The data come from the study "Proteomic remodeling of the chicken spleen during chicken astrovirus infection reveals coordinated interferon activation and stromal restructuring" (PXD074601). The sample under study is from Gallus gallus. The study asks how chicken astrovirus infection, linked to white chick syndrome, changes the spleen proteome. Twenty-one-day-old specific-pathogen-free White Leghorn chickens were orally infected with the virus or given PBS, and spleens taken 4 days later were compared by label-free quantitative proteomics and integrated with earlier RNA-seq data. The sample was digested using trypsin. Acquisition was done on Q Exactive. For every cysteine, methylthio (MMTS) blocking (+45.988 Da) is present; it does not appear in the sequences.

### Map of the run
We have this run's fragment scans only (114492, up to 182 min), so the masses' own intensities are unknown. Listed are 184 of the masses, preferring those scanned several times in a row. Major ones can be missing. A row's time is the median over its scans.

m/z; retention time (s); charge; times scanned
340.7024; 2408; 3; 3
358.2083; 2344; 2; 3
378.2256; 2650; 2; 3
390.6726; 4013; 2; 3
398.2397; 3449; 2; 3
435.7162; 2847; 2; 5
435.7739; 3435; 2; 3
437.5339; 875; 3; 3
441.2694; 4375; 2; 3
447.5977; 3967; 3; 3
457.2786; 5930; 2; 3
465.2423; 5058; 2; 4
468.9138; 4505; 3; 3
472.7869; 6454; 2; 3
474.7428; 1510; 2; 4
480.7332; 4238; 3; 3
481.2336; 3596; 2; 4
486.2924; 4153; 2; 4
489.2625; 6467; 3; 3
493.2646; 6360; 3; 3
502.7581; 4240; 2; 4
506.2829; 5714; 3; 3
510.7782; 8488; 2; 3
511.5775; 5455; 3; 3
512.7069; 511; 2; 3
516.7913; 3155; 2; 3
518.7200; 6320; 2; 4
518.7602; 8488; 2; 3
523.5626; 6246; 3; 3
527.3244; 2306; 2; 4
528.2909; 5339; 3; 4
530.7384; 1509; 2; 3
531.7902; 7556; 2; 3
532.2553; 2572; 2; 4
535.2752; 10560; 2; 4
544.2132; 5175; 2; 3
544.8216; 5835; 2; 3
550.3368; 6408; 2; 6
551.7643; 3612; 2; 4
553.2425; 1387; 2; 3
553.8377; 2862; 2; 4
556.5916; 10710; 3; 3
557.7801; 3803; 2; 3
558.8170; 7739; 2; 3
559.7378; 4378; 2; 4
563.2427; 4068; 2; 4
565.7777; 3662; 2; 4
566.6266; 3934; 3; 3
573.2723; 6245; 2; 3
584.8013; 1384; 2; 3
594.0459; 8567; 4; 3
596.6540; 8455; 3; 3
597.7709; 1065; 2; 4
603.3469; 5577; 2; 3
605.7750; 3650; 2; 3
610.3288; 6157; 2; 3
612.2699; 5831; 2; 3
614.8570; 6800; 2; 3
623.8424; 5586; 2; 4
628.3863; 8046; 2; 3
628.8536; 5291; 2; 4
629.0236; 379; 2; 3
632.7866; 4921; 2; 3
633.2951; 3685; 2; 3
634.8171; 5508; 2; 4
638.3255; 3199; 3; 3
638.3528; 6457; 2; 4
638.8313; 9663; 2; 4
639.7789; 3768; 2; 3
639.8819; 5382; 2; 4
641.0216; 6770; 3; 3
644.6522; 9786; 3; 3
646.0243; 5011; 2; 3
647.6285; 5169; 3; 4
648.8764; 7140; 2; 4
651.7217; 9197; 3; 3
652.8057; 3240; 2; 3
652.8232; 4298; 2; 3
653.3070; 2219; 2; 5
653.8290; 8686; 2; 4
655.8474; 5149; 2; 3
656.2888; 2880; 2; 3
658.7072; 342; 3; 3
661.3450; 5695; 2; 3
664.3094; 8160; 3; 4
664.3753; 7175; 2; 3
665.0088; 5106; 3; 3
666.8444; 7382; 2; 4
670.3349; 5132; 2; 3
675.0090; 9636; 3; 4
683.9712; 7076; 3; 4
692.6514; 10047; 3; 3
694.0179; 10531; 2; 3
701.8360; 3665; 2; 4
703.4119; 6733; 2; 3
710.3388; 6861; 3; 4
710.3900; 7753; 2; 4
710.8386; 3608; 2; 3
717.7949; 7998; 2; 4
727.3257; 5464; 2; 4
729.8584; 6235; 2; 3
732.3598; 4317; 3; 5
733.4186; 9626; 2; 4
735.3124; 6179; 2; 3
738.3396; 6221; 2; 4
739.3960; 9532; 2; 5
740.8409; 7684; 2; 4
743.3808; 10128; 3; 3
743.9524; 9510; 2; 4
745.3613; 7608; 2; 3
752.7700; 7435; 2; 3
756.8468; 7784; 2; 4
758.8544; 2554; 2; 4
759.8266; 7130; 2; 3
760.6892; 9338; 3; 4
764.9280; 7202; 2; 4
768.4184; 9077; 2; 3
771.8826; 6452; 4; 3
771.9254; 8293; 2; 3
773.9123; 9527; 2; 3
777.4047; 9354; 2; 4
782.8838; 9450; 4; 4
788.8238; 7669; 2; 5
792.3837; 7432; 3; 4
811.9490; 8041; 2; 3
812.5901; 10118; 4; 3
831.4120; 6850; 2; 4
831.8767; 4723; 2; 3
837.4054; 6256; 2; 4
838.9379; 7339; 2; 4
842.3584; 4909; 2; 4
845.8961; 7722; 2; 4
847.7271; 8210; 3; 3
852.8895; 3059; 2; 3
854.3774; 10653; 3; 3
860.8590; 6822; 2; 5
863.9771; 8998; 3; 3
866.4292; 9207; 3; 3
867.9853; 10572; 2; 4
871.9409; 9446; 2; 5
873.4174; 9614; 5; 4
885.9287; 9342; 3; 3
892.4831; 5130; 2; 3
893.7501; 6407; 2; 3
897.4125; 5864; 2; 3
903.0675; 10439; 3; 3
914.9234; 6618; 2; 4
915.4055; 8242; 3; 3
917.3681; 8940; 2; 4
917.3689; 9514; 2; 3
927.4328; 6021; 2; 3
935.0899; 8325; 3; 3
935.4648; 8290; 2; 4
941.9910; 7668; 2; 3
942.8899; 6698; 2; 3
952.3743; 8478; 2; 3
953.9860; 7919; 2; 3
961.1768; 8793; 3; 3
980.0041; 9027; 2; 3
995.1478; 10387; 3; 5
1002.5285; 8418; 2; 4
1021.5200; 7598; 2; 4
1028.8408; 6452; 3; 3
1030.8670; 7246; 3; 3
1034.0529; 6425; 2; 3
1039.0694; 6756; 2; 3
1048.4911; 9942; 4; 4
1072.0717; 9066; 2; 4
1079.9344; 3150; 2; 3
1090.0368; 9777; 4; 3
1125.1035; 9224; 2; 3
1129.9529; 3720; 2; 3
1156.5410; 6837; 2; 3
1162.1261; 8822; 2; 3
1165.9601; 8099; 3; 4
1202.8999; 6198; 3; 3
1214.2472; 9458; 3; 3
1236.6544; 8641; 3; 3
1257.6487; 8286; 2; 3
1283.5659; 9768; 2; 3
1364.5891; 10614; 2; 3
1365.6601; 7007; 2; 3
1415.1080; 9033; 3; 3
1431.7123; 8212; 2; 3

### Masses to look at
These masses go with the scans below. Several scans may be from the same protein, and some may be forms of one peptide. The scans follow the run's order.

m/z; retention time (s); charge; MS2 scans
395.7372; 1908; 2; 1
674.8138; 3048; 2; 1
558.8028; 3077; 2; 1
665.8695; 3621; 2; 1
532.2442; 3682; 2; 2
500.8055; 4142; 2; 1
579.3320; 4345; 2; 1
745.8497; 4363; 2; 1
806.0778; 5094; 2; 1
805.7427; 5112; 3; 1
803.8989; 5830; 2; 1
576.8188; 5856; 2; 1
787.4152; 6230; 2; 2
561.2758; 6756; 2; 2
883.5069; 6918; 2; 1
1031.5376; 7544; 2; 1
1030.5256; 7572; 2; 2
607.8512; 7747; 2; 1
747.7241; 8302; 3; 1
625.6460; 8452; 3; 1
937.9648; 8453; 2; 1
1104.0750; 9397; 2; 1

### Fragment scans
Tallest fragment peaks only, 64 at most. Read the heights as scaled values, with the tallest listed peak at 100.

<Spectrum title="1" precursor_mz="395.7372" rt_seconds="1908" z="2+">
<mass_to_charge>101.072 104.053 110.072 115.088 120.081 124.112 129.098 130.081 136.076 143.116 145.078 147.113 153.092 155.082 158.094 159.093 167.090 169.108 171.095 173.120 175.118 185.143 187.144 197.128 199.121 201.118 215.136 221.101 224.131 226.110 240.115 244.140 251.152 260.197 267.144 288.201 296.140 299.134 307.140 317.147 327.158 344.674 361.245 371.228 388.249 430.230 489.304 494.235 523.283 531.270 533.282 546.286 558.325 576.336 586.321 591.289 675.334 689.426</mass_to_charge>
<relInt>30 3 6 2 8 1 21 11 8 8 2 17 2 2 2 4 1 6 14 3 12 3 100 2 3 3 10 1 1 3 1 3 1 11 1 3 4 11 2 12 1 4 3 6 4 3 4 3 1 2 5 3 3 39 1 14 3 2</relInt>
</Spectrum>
Suggested sequence: TISTQLK
Certainty: near certain, 99%
Source protein: Vinculin (VCL, P12003)
Marked peaks:
mz,ion
147.11,y1 +K
260.20,y2 +L
388.25,y3 +Q
489.30,y4 +T
576.34,y5 +S
689.43,y6 +I
215.14,b2 +TI
531.27,b5 +STQ
371.23,y3-NH3
558.33,y5-H2O
197.13,b2-H2O
187.14,a2
299.13,internal STQ-H2O
317.15,internal STQ
430.23,internal ISTQ
101.07,imm. Q

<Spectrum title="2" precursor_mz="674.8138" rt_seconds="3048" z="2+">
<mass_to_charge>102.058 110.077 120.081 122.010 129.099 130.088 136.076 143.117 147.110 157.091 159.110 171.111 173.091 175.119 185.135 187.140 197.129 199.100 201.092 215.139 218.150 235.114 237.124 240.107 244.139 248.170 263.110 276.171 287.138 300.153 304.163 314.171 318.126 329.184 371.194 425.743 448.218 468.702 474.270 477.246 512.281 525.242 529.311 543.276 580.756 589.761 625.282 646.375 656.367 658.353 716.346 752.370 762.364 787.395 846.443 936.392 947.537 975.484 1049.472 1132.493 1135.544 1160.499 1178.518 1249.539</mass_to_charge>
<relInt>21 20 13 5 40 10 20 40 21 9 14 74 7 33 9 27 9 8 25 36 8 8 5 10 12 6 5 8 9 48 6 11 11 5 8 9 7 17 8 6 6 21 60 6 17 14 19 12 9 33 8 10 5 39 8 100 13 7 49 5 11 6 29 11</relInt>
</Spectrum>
Suggested sequence: VAELCEEPKER
Certainty: near certain, 99%
Source protein: Vinculin (VCL, P12003)
Marked peaks:
mz,ion
175.12,y1 +R
304.16,y2 +E
529.31,y4 +PK
658.35,y5 +E
787.40,y6 +E
936.39,y7 +C
468.70,y7(2+)
1049.47,y8 +L
525.24,y8(2+)
1178.52,y9 +E
589.76,y9(2+)
625.28,y10(2+) +A
171.11,b2 +VA
300.15,b3 +E
287.14,y2-NH3
512.28,y4-NH3
1160.50,y9-H2O
580.76,y9-H2O(2+)
143.12,a2
314.17,internal AEL

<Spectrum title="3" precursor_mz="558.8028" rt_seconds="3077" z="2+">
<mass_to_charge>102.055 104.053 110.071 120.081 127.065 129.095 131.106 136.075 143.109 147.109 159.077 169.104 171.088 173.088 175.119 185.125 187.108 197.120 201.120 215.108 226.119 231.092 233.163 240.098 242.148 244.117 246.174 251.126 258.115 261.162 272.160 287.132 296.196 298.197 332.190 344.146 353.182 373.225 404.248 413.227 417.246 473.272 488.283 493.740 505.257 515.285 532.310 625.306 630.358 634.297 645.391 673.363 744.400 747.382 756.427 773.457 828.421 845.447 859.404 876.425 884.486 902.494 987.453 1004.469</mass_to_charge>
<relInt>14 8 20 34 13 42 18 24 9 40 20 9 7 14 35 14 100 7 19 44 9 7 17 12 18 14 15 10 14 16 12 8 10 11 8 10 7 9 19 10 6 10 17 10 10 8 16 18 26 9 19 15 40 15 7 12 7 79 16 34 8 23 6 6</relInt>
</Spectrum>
Suggested sequence: TGITNAAALER
Certainty: near certain, 99%
Source protein: Retinol dehydrogenase 16 (RDH16, A0A8V1A9H0)
Marked peaks:
mz,ion
175.12,y1 +R
417.25,y3 +LE
488.28,y4 +A
630.36,y6 +AA
744.40,y7 +N
845.45,y8 +T
159.08,b2 +TG
272.16,b3 +I
287.13,y2-NH3
828.42,y8-NH3
102.06,imm. E

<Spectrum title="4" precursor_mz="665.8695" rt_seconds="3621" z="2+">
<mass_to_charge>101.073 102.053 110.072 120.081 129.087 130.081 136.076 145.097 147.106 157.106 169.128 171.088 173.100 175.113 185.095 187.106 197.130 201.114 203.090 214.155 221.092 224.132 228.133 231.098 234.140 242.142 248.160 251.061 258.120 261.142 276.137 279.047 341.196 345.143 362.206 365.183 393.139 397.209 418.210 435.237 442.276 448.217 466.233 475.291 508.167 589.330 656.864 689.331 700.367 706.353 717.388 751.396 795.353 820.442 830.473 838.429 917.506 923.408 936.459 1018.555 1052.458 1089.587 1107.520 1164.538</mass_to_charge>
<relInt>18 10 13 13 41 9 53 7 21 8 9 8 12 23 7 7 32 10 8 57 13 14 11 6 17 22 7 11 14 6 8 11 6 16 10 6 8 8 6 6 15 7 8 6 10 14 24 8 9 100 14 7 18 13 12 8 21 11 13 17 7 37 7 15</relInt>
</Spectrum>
Suggested sequence: QIATSLQNLQSK
Certainty: near certain, 99%
Source protein: Vinculin (VCL, P12003)
Marked peaks:
mz,ion
234.14,y2 +SK
362.21,y3 +Q
475.29,y4 +L
589.33,y5 +N
717.39,y6 +Q
830.47,y7 +L
917.51,y8 +S
1018.56,y9 +T
1089.59,y10 +A
700.37,y6-NH3
397.21,b4-NH3
838.43,b8-H2O
214.16,a2
656.86,p-H2O(2+)

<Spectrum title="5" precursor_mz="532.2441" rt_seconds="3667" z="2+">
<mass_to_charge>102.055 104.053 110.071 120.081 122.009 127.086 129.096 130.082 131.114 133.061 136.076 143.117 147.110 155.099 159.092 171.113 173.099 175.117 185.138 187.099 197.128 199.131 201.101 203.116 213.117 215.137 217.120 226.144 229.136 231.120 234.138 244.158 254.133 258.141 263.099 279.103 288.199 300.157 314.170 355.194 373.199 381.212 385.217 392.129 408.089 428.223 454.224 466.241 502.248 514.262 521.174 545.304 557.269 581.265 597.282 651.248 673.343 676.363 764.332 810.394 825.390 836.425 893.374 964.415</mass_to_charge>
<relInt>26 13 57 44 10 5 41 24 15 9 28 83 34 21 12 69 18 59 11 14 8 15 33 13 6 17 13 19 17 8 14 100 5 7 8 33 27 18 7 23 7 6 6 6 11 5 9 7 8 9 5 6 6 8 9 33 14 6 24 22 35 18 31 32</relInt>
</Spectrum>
Relative to scan 2, the neutral mass is about 285.14 Da lighter. The peaks in common include scan 2's b2 and b3. Moved by the same mass: scan 2's y6 to 502.25 (y4 here), y7 to 651.25 (y5 here), y8 to 764.33 (y6 here), y9 to 893.37 (y7 here).
Suggested sequence: VAELCEEPK
Certainty: near certain, 99%
Source protein: Vinculin (VCL, P12003)
Marked peaks:
mz,ion
147.11,y1 +K
502.25,y4 +EEP
651.25,y5 +C
764.33,y6 +L
893.37,y7 +E
964.42,y8 +A
171.11,b2 +VA
300.16,b3 +E
355.19,y3-H2O
143.12,a2
314.17,internal AEL
392.13,internal ELC
408.09,internal CEE
521.17,internal ELCE
102.06,imm. E

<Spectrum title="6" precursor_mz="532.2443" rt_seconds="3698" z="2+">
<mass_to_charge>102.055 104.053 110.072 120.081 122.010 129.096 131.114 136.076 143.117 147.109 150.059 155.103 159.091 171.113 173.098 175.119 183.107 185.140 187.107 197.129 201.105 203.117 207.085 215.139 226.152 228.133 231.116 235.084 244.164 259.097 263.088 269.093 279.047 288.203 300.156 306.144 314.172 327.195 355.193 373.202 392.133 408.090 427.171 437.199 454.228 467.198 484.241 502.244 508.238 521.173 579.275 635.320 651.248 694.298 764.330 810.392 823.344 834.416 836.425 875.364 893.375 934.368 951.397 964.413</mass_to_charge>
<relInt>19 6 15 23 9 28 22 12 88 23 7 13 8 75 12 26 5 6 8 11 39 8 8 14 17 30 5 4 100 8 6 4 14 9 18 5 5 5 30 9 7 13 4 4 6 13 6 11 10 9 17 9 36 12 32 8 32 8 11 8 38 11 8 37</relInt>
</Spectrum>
Same precursor as scan 5. Recurring here: that scan's b2, b3, y5, y6, y7 and y8.
Suggested sequence: VAELCEEPK
Certainty: near certain, 99%
Source protein: Vinculin (VCL, P12003)
Marked peaks:
mz,ion
244.16,y2 +PK
651.25,y5 +CEE
764.33,y6 +L
893.38,y7 +E
964.41,y8 +A
171.11,b2 +VA
300.16,b3 +E
355.19,y3-H2O
484.24,y4-H2O
875.36,y7-H2O
143.12,a2
263.09,internal LC
279.05,internal CE
314.17,internal AEL
392.13,internal ELC
408.09,internal CEE
521.17,internal ELCE
102.06,imm. E

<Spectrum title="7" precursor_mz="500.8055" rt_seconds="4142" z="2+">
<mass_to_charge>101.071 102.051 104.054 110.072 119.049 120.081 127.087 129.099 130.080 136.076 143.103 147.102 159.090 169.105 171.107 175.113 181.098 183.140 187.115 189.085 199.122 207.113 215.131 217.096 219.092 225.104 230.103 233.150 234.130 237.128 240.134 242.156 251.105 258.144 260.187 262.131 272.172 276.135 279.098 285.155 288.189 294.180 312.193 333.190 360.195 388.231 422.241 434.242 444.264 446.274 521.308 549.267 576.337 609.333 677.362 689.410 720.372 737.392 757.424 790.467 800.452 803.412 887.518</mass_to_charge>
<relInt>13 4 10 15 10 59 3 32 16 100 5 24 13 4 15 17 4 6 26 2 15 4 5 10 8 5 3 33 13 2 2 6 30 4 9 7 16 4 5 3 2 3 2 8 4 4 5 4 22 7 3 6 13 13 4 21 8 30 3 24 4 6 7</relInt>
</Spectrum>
Suggested sequence: IPTISTQLK
Certainty: very likely, 90%
Source protein: Vinculin (VCL, P12003)
Marked peaks:
mz,ion
576.34,y5
689.41,y6 +I
790.47,y7 +T
887.52,y8 +P
444.26,y8(2+)
312.19,b3 +IPT
294.18,b3-H2O
101.07,imm. Q
Likely interfering peptide: FIQYLASR, charge 2, m/z 499.28; its peaks: y3 333.19, y4 446.27, y5 609.33, y6 737.39

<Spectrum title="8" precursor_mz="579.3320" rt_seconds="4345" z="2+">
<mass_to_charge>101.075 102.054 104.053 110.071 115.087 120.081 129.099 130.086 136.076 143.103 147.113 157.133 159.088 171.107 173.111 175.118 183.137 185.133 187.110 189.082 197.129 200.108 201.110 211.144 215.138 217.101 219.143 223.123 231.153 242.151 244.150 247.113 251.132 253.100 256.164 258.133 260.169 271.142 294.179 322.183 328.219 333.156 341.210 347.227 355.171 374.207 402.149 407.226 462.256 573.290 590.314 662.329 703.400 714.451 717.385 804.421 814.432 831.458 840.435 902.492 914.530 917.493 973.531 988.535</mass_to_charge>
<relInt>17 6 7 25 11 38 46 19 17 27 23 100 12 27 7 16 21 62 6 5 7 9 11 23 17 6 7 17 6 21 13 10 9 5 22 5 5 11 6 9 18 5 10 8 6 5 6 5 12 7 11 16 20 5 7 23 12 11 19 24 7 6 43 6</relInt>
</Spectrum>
Suggested sequence: AIAAQLQDSLK
Certainty: near certain, 99%
Source protein: Vinculin (VCL, P12003)
Marked peaks:
mz,ion
147.11,y1 +K
347.23,y3 +SL
462.26,y4 +D
590.31,y5 +Q
703.40,y6 +L
831.46,y7 +Q
902.49,y8 +A
973.53,y9 +A
256.16,b3 +AIA
130.09,y1-NH3
573.29,y5-NH3
814.43,y7-NH3
407.23,y7-H2O(2+)
157.13,a2
271.14,internal AAQ

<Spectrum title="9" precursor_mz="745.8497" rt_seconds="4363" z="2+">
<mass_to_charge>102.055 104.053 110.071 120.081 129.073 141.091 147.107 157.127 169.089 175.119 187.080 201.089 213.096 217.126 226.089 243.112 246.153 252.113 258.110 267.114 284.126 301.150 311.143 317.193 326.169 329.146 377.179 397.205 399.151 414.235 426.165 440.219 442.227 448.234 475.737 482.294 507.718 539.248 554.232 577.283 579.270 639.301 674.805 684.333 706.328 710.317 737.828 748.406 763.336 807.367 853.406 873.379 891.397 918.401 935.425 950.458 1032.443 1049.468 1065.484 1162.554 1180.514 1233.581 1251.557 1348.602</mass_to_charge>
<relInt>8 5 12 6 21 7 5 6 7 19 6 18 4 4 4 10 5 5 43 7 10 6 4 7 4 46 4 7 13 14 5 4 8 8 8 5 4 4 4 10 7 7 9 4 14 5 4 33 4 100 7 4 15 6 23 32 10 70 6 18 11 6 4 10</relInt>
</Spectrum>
Suggested sequence: AGEAINQPMMMAAR
Certainty: near certain, 99%
Source protein: Vinculin (VCL, P12003)
Marked peaks:
mz,ion
175.12,y1 +R
246.15,y2 +A
317.19,y3 +A
448.23,y4 +M
579.27,y5 +M
710.32,y6 +M
807.37,y7 +P
935.43,y8 +Q
1049.47,y9 +N
1162.55,y10 +I
1233.58,y11 +A
258.11,b3 +AGE
329.15,b4 +A
442.23,b5 +I
684.33,b7 +NQ
918.40,y8-NH3
1032.44,y9-NH3
539.25,b6-NH3
301.15,a4
414.24,a5
201.09,internal EA
102.06,imm. E
104.05,imm. M

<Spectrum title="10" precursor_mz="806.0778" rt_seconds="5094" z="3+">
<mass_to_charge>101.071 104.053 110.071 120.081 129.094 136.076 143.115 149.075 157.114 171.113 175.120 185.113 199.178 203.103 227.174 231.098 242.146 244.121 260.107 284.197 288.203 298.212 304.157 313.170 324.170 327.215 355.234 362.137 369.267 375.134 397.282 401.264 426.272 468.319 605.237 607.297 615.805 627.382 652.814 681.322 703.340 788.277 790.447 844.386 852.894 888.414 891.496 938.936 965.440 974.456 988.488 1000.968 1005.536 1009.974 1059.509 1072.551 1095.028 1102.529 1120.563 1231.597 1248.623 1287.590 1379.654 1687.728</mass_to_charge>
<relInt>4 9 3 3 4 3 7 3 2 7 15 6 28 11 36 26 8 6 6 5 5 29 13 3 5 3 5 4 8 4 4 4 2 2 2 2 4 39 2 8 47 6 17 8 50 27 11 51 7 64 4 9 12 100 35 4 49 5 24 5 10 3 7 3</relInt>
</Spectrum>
Suggested sequence: LLAVAATAPSDTPNREEVFEER via the M+1 peak
Certainty: near certain, 99%
Source protein: Vinculin (VCL, P12003)
Marked peaks:
mz,ion
175.12,y1 +R
652.81,y10(2+)
703.34,y11(2+) +T
852.89,y14(2+) +PSD
888.41,y15(2+) +A
938.94,y16(2+) +T
974.46,y17(2+) +A
1009.97,y18(2+) +A
1059.51,y19(2+) +V
1095.03,y20(2+) +A
227.17,b2 +LL
298.21,b3 +A
397.28,b4 +V
468.32,b5 +A
1287.59,y10-NH3
844.39,y14-NH3(2+)
1000.97,y18-H2O(2+)
199.18,a2
171.11,internal AV
284.20,internal LAV
355.23,internal LAVA
120.08,imm. F

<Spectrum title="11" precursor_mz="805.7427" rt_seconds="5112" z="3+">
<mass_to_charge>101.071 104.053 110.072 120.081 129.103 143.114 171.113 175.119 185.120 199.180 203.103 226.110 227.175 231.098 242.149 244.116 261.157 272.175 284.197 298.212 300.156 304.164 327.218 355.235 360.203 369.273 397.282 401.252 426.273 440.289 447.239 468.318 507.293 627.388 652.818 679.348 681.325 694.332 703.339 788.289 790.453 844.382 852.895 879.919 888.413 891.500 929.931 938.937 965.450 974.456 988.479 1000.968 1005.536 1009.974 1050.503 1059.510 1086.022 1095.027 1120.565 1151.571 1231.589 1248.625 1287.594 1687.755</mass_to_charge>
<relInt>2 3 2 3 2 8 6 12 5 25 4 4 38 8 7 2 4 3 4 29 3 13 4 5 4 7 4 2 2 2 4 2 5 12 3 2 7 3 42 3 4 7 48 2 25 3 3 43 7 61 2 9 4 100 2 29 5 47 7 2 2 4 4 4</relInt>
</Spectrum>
Suggested sequence: LLAVAATAPSDTPNREEVFEER
Certainty: near certain, 99%
Source protein: Vinculin (VCL, P12003)
Marked peaks:
mz,ion
175.12,y1 +R
304.16,y2 +E
679.35,y5 +VFE
652.82,y10(2+)
703.34,y11(2+) +T
852.90,y14(2+) +PSD
888.41,y15(2+) +A
938.94,y16(2+) +T
974.46,y17(2+) +A
1009.97,y18(2+) +A
1059.51,y19(2+) +V
1095.03,y20(2+) +A
1151.57,y21(2+) +L
227.18,b2 +LL
298.21,b3 +A
397.28,b4 +V
468.32,b5 +A
1287.59,y10-NH3
694.33,y11-H2O(2+)
1687.76,y14-NH3
844.38,y14-NH3(2+)
929.93,y16-H2O(2+)
965.45,y17-H2O(2+)
1000.97,y18-H2O(2+)
1050.50,y19-H2O(2+)
1086.02,y20-H2O(2+)
199.18,a2
171.11,internal AV
242.15,internal AVA
284.20,internal LAV
355.24,internal LAVA
120.08,imm. F
Likely interfering peptide: TEMQDNTYPEILR, charge 2, m/z 805.38; its peaks: b2 231.10, y7 891.50, y8 1005.54, y9 1120.57, y10 1248.63

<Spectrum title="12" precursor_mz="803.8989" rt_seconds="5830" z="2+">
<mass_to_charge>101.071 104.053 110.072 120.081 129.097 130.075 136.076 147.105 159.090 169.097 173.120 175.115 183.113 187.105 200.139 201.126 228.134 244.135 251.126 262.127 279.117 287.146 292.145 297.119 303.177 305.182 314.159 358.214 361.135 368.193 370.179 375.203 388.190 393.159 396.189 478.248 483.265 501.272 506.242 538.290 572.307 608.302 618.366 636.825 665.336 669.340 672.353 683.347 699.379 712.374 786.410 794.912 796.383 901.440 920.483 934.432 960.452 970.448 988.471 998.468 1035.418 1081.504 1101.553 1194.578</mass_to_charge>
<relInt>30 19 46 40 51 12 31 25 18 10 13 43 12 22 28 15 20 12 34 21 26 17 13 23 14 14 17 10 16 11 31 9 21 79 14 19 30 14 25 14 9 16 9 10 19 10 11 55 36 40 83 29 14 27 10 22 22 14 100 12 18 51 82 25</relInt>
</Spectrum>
Suggested sequence: MFNIISDSPSPTAAR
Certainty: near certain, 99%
Source protein: Ras GTPase-activating protein 1 (LOC100859467, A0A8V0Y4Z8)
Marked peaks:
mz,ion
699.38,y7
786.41,y8 +S
901.44,y9 +D
988.47,y10 +S
1101.55,y11 +I
279.12,b2 +MF
393.16,b3 +N
506.24,b4 +I
478.25,a4
375.20,internal FNI
104.05,imm. M
120.08,imm. F

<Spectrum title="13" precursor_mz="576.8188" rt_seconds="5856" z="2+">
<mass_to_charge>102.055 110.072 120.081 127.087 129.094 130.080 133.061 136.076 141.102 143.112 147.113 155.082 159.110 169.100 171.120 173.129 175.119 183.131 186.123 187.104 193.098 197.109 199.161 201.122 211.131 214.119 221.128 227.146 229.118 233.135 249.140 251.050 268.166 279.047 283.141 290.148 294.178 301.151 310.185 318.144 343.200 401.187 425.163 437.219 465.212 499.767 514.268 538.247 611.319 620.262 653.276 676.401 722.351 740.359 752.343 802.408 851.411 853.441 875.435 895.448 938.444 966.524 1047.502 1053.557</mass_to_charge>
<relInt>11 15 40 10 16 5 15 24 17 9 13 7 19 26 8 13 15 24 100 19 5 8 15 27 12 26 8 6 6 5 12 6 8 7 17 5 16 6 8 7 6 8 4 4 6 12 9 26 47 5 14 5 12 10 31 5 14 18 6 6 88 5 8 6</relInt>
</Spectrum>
Suggested sequence: VSIIEPGYFK
Certainty: near certain, 99%
Source protein: Retinol dehydrogenase 16 (RDH16, A0A8V1A9H0)
Marked peaks:
mz,ion
147.11,y1 +K
294.18,y2 +F
514.27,y4 +GY
611.32,y5 +P
740.36,y6 +E
853.44,y7 +I
966.52,y8 +I
1053.56,y9 +S
722.35,y6-H2O
169.10,b2-H2O
159.11,a2
318.14,internal PGY
465.21,internal PGYF
102.06,imm. E
120.08,imm. F
136.08,imm. Y

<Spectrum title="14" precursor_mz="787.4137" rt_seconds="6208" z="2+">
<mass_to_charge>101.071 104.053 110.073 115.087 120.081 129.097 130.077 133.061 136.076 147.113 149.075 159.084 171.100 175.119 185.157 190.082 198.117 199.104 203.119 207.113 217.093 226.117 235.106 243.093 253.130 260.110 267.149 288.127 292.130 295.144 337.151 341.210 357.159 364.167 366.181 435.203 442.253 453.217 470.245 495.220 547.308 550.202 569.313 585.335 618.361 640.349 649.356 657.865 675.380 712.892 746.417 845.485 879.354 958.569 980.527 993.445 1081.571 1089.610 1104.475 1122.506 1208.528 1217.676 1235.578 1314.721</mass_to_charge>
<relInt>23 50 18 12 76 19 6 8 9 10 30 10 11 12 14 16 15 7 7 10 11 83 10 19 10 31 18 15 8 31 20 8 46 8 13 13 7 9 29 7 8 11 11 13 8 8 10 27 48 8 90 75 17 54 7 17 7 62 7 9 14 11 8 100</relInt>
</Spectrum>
Suggested sequence: MQPQMLVAGATSIAR
Certainty: near certain, 99%
Source protein: Vinculin (VCL, P12003)
Marked peaks:
mz,ion
175.12,y1 +R
618.36,y6
675.38,y7 +G
746.42,y8 +A
845.49,y9 +V
958.57,y10 +L
1089.61,y11 +M
1217.68,y12 +Q
1314.72,y13 +P
657.87,y13(2+)
260.11,b2 +MQ
357.16,b3 +P
649.36,y13-NH3(2+)
712.89,y14-H2O(2+)
226.12,internal QP
470.25,internal PQML
569.31,internal PQMLV
640.35,internal PQMLVA
101.07,imm. Q
104.05,imm. M

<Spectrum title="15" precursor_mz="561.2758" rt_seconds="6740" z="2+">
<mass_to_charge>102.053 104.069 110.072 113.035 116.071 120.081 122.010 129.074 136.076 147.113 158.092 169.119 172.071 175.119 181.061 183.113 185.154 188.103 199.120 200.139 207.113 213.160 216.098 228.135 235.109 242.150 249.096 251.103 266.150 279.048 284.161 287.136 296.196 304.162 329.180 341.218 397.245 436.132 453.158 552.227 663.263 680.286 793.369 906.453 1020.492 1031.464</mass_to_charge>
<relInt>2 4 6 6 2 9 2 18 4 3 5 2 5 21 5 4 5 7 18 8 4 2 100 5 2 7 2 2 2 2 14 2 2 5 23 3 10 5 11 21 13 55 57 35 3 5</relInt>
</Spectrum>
Suggested sequence: TNLLQVCER
Certainty: near certain, 99%
Source protein: Vinculin (VCL, P12003)
Marked peaks:
mz,ion
175.12,y1 +R
304.16,y2 +E
453.16,y3 +C
552.23,y4 +V
680.29,y5 +Q
793.37,y6 +L
906.45,y7 +L
1020.49,y8 +N
216.10,b2 +TN
329.18,b3 +L
158.09,y1-NH3
287.14,y2-NH3
436.13,y3-NH3
663.26,y5-NH3
188.10,a2
200.14,internal NL-CO
228.14,internal NL
242.15,internal LQ
279.05,internal CE
341.22,internal NLL

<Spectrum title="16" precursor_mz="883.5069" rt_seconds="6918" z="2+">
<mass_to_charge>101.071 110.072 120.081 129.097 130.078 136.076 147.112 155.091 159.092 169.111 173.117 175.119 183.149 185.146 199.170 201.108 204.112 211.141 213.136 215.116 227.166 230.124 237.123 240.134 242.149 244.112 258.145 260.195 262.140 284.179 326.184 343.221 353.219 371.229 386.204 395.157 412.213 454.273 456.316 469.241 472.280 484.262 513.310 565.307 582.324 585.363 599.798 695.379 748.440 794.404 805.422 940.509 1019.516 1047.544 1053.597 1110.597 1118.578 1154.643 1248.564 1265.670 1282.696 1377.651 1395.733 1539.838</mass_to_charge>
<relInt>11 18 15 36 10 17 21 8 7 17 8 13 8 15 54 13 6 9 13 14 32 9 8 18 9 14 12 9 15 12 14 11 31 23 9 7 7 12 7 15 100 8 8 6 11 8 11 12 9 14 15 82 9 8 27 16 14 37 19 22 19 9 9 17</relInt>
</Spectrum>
Suggested sequence: IIGSIQTLGPSNLPLDK
Certainty: near certain, 99%
Source protein: Angiotensin-converting enzyme (ACE, Q10751)
Marked peaks:
mz,ion
147.11,y1 +K
262.14,y2 +D
472.28,y4 +PL
585.36,y5 +L
940.51,y9
1053.60,y10 +L
1154.64,y11 +T
1282.70,y12 +Q
1539.84,y15 +GSI
371.23,b4
454.27,y4-H2O
1265.67,y12-NH3
353.22,b4-H2O
240.13,internal IGS-H2O
258.15,internal IGS
386.20,internal GSIQ
101.07,imm. Q

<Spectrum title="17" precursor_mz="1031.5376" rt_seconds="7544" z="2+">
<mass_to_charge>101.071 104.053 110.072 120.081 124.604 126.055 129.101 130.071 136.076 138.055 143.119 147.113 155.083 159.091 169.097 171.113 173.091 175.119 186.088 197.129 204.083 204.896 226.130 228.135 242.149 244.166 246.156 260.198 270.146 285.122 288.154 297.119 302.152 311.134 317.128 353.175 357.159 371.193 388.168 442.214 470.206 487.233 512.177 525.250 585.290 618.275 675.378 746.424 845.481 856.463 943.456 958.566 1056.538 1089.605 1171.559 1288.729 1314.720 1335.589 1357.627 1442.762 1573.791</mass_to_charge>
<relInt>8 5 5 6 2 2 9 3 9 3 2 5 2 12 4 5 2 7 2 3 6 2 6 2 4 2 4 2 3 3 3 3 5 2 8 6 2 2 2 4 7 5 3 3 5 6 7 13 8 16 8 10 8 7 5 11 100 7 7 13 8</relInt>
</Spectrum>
Suggested sequence: VAMANMQPQMLVAGATSIAR via the M+2 peak
Certainty: very likely, 90%
Source protein: Vinculin (VCL, P12003)
Marked peaks:
mz,ion
175.12,y1 +R
246.16,y2 +A
675.38,y7
746.42,y8 +A
845.48,y9 +V
958.57,y10 +L
1089.61,y11 +M
1314.72,y13 +PQ
1442.76,y14 +Q
171.11,b2 +VA
302.15,b3 +M
487.23,b5 +AN
618.28,b6 +M
470.21,b5-NH3
143.12,a2
155.08,internal AT-H2O
173.09,internal AT
186.09,internal AN
228.14,internal VAG
317.13,internal MAN
357.16,internal MQP
101.07,imm. Q
104.05,imm. M

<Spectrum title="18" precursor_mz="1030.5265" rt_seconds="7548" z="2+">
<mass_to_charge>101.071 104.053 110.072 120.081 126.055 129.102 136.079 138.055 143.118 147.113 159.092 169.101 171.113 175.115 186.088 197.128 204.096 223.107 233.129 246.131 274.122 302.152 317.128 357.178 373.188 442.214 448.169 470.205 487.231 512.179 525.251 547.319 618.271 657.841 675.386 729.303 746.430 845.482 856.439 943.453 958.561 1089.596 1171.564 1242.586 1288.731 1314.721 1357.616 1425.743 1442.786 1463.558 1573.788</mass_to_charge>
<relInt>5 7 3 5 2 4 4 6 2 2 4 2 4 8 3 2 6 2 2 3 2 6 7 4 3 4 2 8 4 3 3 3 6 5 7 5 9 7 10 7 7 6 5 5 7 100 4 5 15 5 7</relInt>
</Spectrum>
Relative to scan 14, this peptide measures about 486.23 Da heavier. Shared peaks include that scan's y7, y8, y9, y10, y11 and y13.
Suggested sequence: VAMANMQPQMLVAGATSIAR
Certainty: near certain, 99%
Source protein: Vinculin (VCL, P12003)
Marked peaks:
mz,ion
547.32,y5
675.39,y7 +GA
746.43,y8 +A
845.48,y9 +V
958.56,y10 +L
1089.60,y11 +M
1314.72,y13 +PQ
1442.79,y14 +Q
1573.79,y15 +M
171.11,b2 +VA
302.15,b3 +M
373.19,b4 +A
487.23,b5 +N
618.27,b6 +M
1425.74,y14-NH3
470.21,b5-NH3
729.30,b7-NH3
143.12,a2
186.09,internal AN
274.12,internal AMA
317.13,internal MAN
448.17,internal MANM
101.07,imm. Q
104.05,imm. M

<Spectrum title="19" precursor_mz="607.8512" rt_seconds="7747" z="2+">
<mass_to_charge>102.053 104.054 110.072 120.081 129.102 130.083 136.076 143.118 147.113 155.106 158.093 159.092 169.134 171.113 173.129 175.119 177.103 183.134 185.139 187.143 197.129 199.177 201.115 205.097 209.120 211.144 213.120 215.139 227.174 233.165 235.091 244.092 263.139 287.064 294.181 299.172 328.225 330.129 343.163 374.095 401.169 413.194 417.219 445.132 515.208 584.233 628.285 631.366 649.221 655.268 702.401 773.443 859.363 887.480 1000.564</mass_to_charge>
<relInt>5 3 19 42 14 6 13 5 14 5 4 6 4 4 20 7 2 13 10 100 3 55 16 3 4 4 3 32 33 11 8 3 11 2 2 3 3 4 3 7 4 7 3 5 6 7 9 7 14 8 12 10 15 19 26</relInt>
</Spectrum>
Suggested sequence: TILNAAEEILK
Certainty: near certain, 99%
Source protein: Dehydrogenase/reductase SDR family member 7B (DHRS7B, F1NH35)
Marked peaks:
mz,ion
147.11,y1 +K
631.37,y5
702.40,y6 +A
773.44,y7 +A
887.48,y8 +N
1000.56,y9 +L
215.14,b2 +TI
328.23,b3 +L
129.10,y1-H2O
197.13,b2-H2O
187.14,a2
299.17,internal LNA
330.13,internal AEE
401.17,internal AAEE

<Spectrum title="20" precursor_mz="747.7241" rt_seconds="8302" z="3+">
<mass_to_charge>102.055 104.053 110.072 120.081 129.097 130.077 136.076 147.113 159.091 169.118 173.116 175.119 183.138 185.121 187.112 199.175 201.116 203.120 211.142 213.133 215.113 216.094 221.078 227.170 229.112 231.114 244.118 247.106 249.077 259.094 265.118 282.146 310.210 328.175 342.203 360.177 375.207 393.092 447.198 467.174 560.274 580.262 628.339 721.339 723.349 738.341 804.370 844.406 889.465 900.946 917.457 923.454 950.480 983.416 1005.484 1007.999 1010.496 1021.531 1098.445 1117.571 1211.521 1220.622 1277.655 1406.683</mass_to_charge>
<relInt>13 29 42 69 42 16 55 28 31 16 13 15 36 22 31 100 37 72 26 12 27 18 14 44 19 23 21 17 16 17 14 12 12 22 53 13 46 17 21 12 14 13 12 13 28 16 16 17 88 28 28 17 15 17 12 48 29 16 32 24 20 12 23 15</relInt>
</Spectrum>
Suggested sequence: LLDVLSGHEGPISSLSFNPMK
Certainty: near certain, 99%
Source protein: PWP2 small subunit processome component (PWP2, A0A8V0YI60)
Marked peaks:
mz,ion
147.11,y1 +K
375.21,y3 +PM
723.35,y6 +SFN
923.45,y8 +SL
1010.50,y9 +S
1220.62,y11 +PI
1277.66,y12 +G
1406.68,y13 +E
844.41,y16(2+) +SGH
900.95,y17(2+) +L
950.48,y18(2+) +V
1008.00,y19(2+) +D
342.20,b3 +LLD
1021.53,b10
102.06,imm. E
104.05,imm. M
110.07,imm. H
120.08,imm. F

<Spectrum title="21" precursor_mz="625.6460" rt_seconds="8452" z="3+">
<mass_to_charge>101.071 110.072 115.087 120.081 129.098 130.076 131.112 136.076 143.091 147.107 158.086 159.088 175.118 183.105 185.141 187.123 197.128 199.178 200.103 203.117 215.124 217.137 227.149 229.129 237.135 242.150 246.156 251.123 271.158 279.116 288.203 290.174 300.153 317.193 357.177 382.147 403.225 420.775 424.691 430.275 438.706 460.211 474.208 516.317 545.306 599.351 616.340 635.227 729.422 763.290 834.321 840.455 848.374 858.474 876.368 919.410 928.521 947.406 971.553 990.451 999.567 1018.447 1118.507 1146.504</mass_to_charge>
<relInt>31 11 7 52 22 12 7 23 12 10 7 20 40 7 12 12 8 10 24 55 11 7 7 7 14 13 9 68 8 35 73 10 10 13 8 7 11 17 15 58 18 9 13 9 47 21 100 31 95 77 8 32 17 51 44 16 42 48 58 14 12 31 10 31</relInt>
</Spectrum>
Suggested sequence: CDRVDQLAAQLADLAAR
Certainty: near certain, 99%
Source protein: Vinculin (VCL, P12003)
Marked peaks:
mz,ion
175.12,y1 +R
246.16,y2 +A
317.19,y3 +A
430.28,y4 +L
545.31,y5 +D
616.34,y6 +A
729.42,y7 +L
928.52,y9 +AQ
999.57,y10 +A
635.23,b5
763.29,b6 +Q
382.15,b6(2+)
876.37,b7 +L
947.41,b8 +A
474.21,b8(2+)
1018.45,b9 +A
1146.50,b10 +Q
229.13,y2-NH3
840.46,y8-NH3
848.37,a7
919.41,a8
990.45,a9
1118.51,a10
200.10,internal AQ
242.15,internal QL
357.18,internal DQL
101.07,imm. Q

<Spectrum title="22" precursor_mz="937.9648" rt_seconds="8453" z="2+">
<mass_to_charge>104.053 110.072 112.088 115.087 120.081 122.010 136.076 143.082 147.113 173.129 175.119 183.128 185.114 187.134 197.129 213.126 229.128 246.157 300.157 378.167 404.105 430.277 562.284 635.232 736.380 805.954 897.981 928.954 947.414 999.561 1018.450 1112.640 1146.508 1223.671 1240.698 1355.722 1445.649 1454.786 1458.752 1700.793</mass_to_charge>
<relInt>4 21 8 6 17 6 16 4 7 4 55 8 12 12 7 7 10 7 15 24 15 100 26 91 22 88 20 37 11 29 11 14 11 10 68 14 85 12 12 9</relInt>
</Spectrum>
Same neutral mass as scan 21, in a different charge state and at about the same time. Recurring here: scan 21's b5, b8, b9, b10, y1, y2, y4 and y10.
Suggested sequence: CDRVDQLAAQLADLAAR
Certainty: near certain, 99%
Source protein: Vinculin (VCL, P12003)
Marked peaks:
mz,ion
175.12,y1 +R
246.16,y2 +A
430.28,y4 +LA
999.56,y10
1112.64,y11 +L
1240.70,y12 +Q
1355.72,y13 +D
1454.79,y14 +V
805.95,y15(2+) +R
635.23,b5
947.41,b8 +QLA
1018.45,b9 +A
1146.51,b10 +Q
1445.65,b13 +LAD
1700.79,b16 +LAA
229.13,y2-NH3
1223.67,y12-NH3
404.11,b3-NH3
122.01,a1
928.95,p-H2O(2+)
115.09,internal AA-CO
143.08,internal AA
300.16,internal LAD
112.09,imm. R-NH3

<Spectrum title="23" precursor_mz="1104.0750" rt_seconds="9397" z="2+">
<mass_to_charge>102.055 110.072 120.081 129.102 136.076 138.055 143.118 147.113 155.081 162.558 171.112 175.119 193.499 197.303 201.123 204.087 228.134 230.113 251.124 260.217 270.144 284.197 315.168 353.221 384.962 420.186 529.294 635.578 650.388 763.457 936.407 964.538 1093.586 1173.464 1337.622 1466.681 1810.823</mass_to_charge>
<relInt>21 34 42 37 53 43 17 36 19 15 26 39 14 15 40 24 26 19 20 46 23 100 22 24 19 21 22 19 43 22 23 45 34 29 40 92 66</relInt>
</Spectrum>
Suggested sequence: IGLLSSAVEDEESNINYLLK
Certainty: very likely, 90%
Source protein: Angiotensin-converting enzyme (ACE, Q10751)
Marked peaks:
mz,ion
147.11,y1 +K
650.39,y5
763.46,y6 +I
964.54,y8 +SN
1093.59,y9 +E
1466.68,y12 +EDE
171.11,b2 +IG
284.20,b3 +L
129.10,y1-H2O
143.12,a2
315.17,internal SNI
102.06,imm. E
136.08,imm. Y

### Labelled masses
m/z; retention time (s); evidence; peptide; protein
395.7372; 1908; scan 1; TISTQLK; VCL
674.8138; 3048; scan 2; VAELCEEPKER; VCL
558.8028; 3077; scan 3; TGITNAAALER; RDH16
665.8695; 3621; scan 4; QIATSLQNLQSK; VCL
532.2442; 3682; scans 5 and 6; VAELCEEPK; VCL
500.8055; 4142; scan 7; IPTISTQLK; VCL
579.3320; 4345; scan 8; AIAAQLQDSLK; VCL
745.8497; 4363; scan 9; AGEAINQPMMMAAR; VCL
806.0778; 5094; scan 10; LLAVAATAPSDTPNREEVFEER via the M+1 peak; VCL
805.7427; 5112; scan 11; LLAVAATAPSDTPNREEVFEER; VCL
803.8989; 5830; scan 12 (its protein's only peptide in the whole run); MFNIISDSPSPTAAR; Ras GTPase-activating protein 1 (A0A8V0Y4Z8) (rests on one peptide)
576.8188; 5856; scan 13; VSIIEPGYFK; RDH16
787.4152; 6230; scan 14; MQPQMLVAGATSIAR; VCL
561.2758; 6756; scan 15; TNLLQVCER; VCL
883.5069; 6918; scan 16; IIGSIQTLGPSNLPLDK; ACE
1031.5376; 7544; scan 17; VAMANMQPQMLVAGATSIAR via the M+2 peak; VCL
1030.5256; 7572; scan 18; VAMANMQPQMLVAGATSIAR; VCL
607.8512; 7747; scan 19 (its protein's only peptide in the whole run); TILNAAEEILK; DHRS7B (rests on one peptide)
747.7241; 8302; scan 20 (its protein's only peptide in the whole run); LLDVLSGHEGPISSLSFNPMK; PWP2 (rests on one peptide)
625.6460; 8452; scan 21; CDRVDQLAAQLADLAAR; VCL
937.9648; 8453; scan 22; CDRVDQLAAQLADLAAR; VCL
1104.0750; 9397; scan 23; IGLLSSAVEDEESNINYLLK; ACE

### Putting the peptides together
- Scans 1, 2, 4, 5, 6, 7, 8, 9, 10, 11, 14, 15, 17, 18, 21 and 22: 12 peptides of Vinculin (VCL, P12003). These scans cover residues 418-428, 465-476, 545-561, 571-581, 608-629, 739-758, 890-903 and 1048-1065 of its 1135 residues.
- Scans 3 and 13: 2 peptides of Retinol dehydrogenase 16 (RDH16, A0A8V1A9H0). These scans cover residues 303-323 of its 419 residues.
- Scans 16 and 23: 2 peptides of Angiotensin-converting enzyme (ACE, Q10751). These scans cover residues 108-124 and 423-442 of its 1281 residues.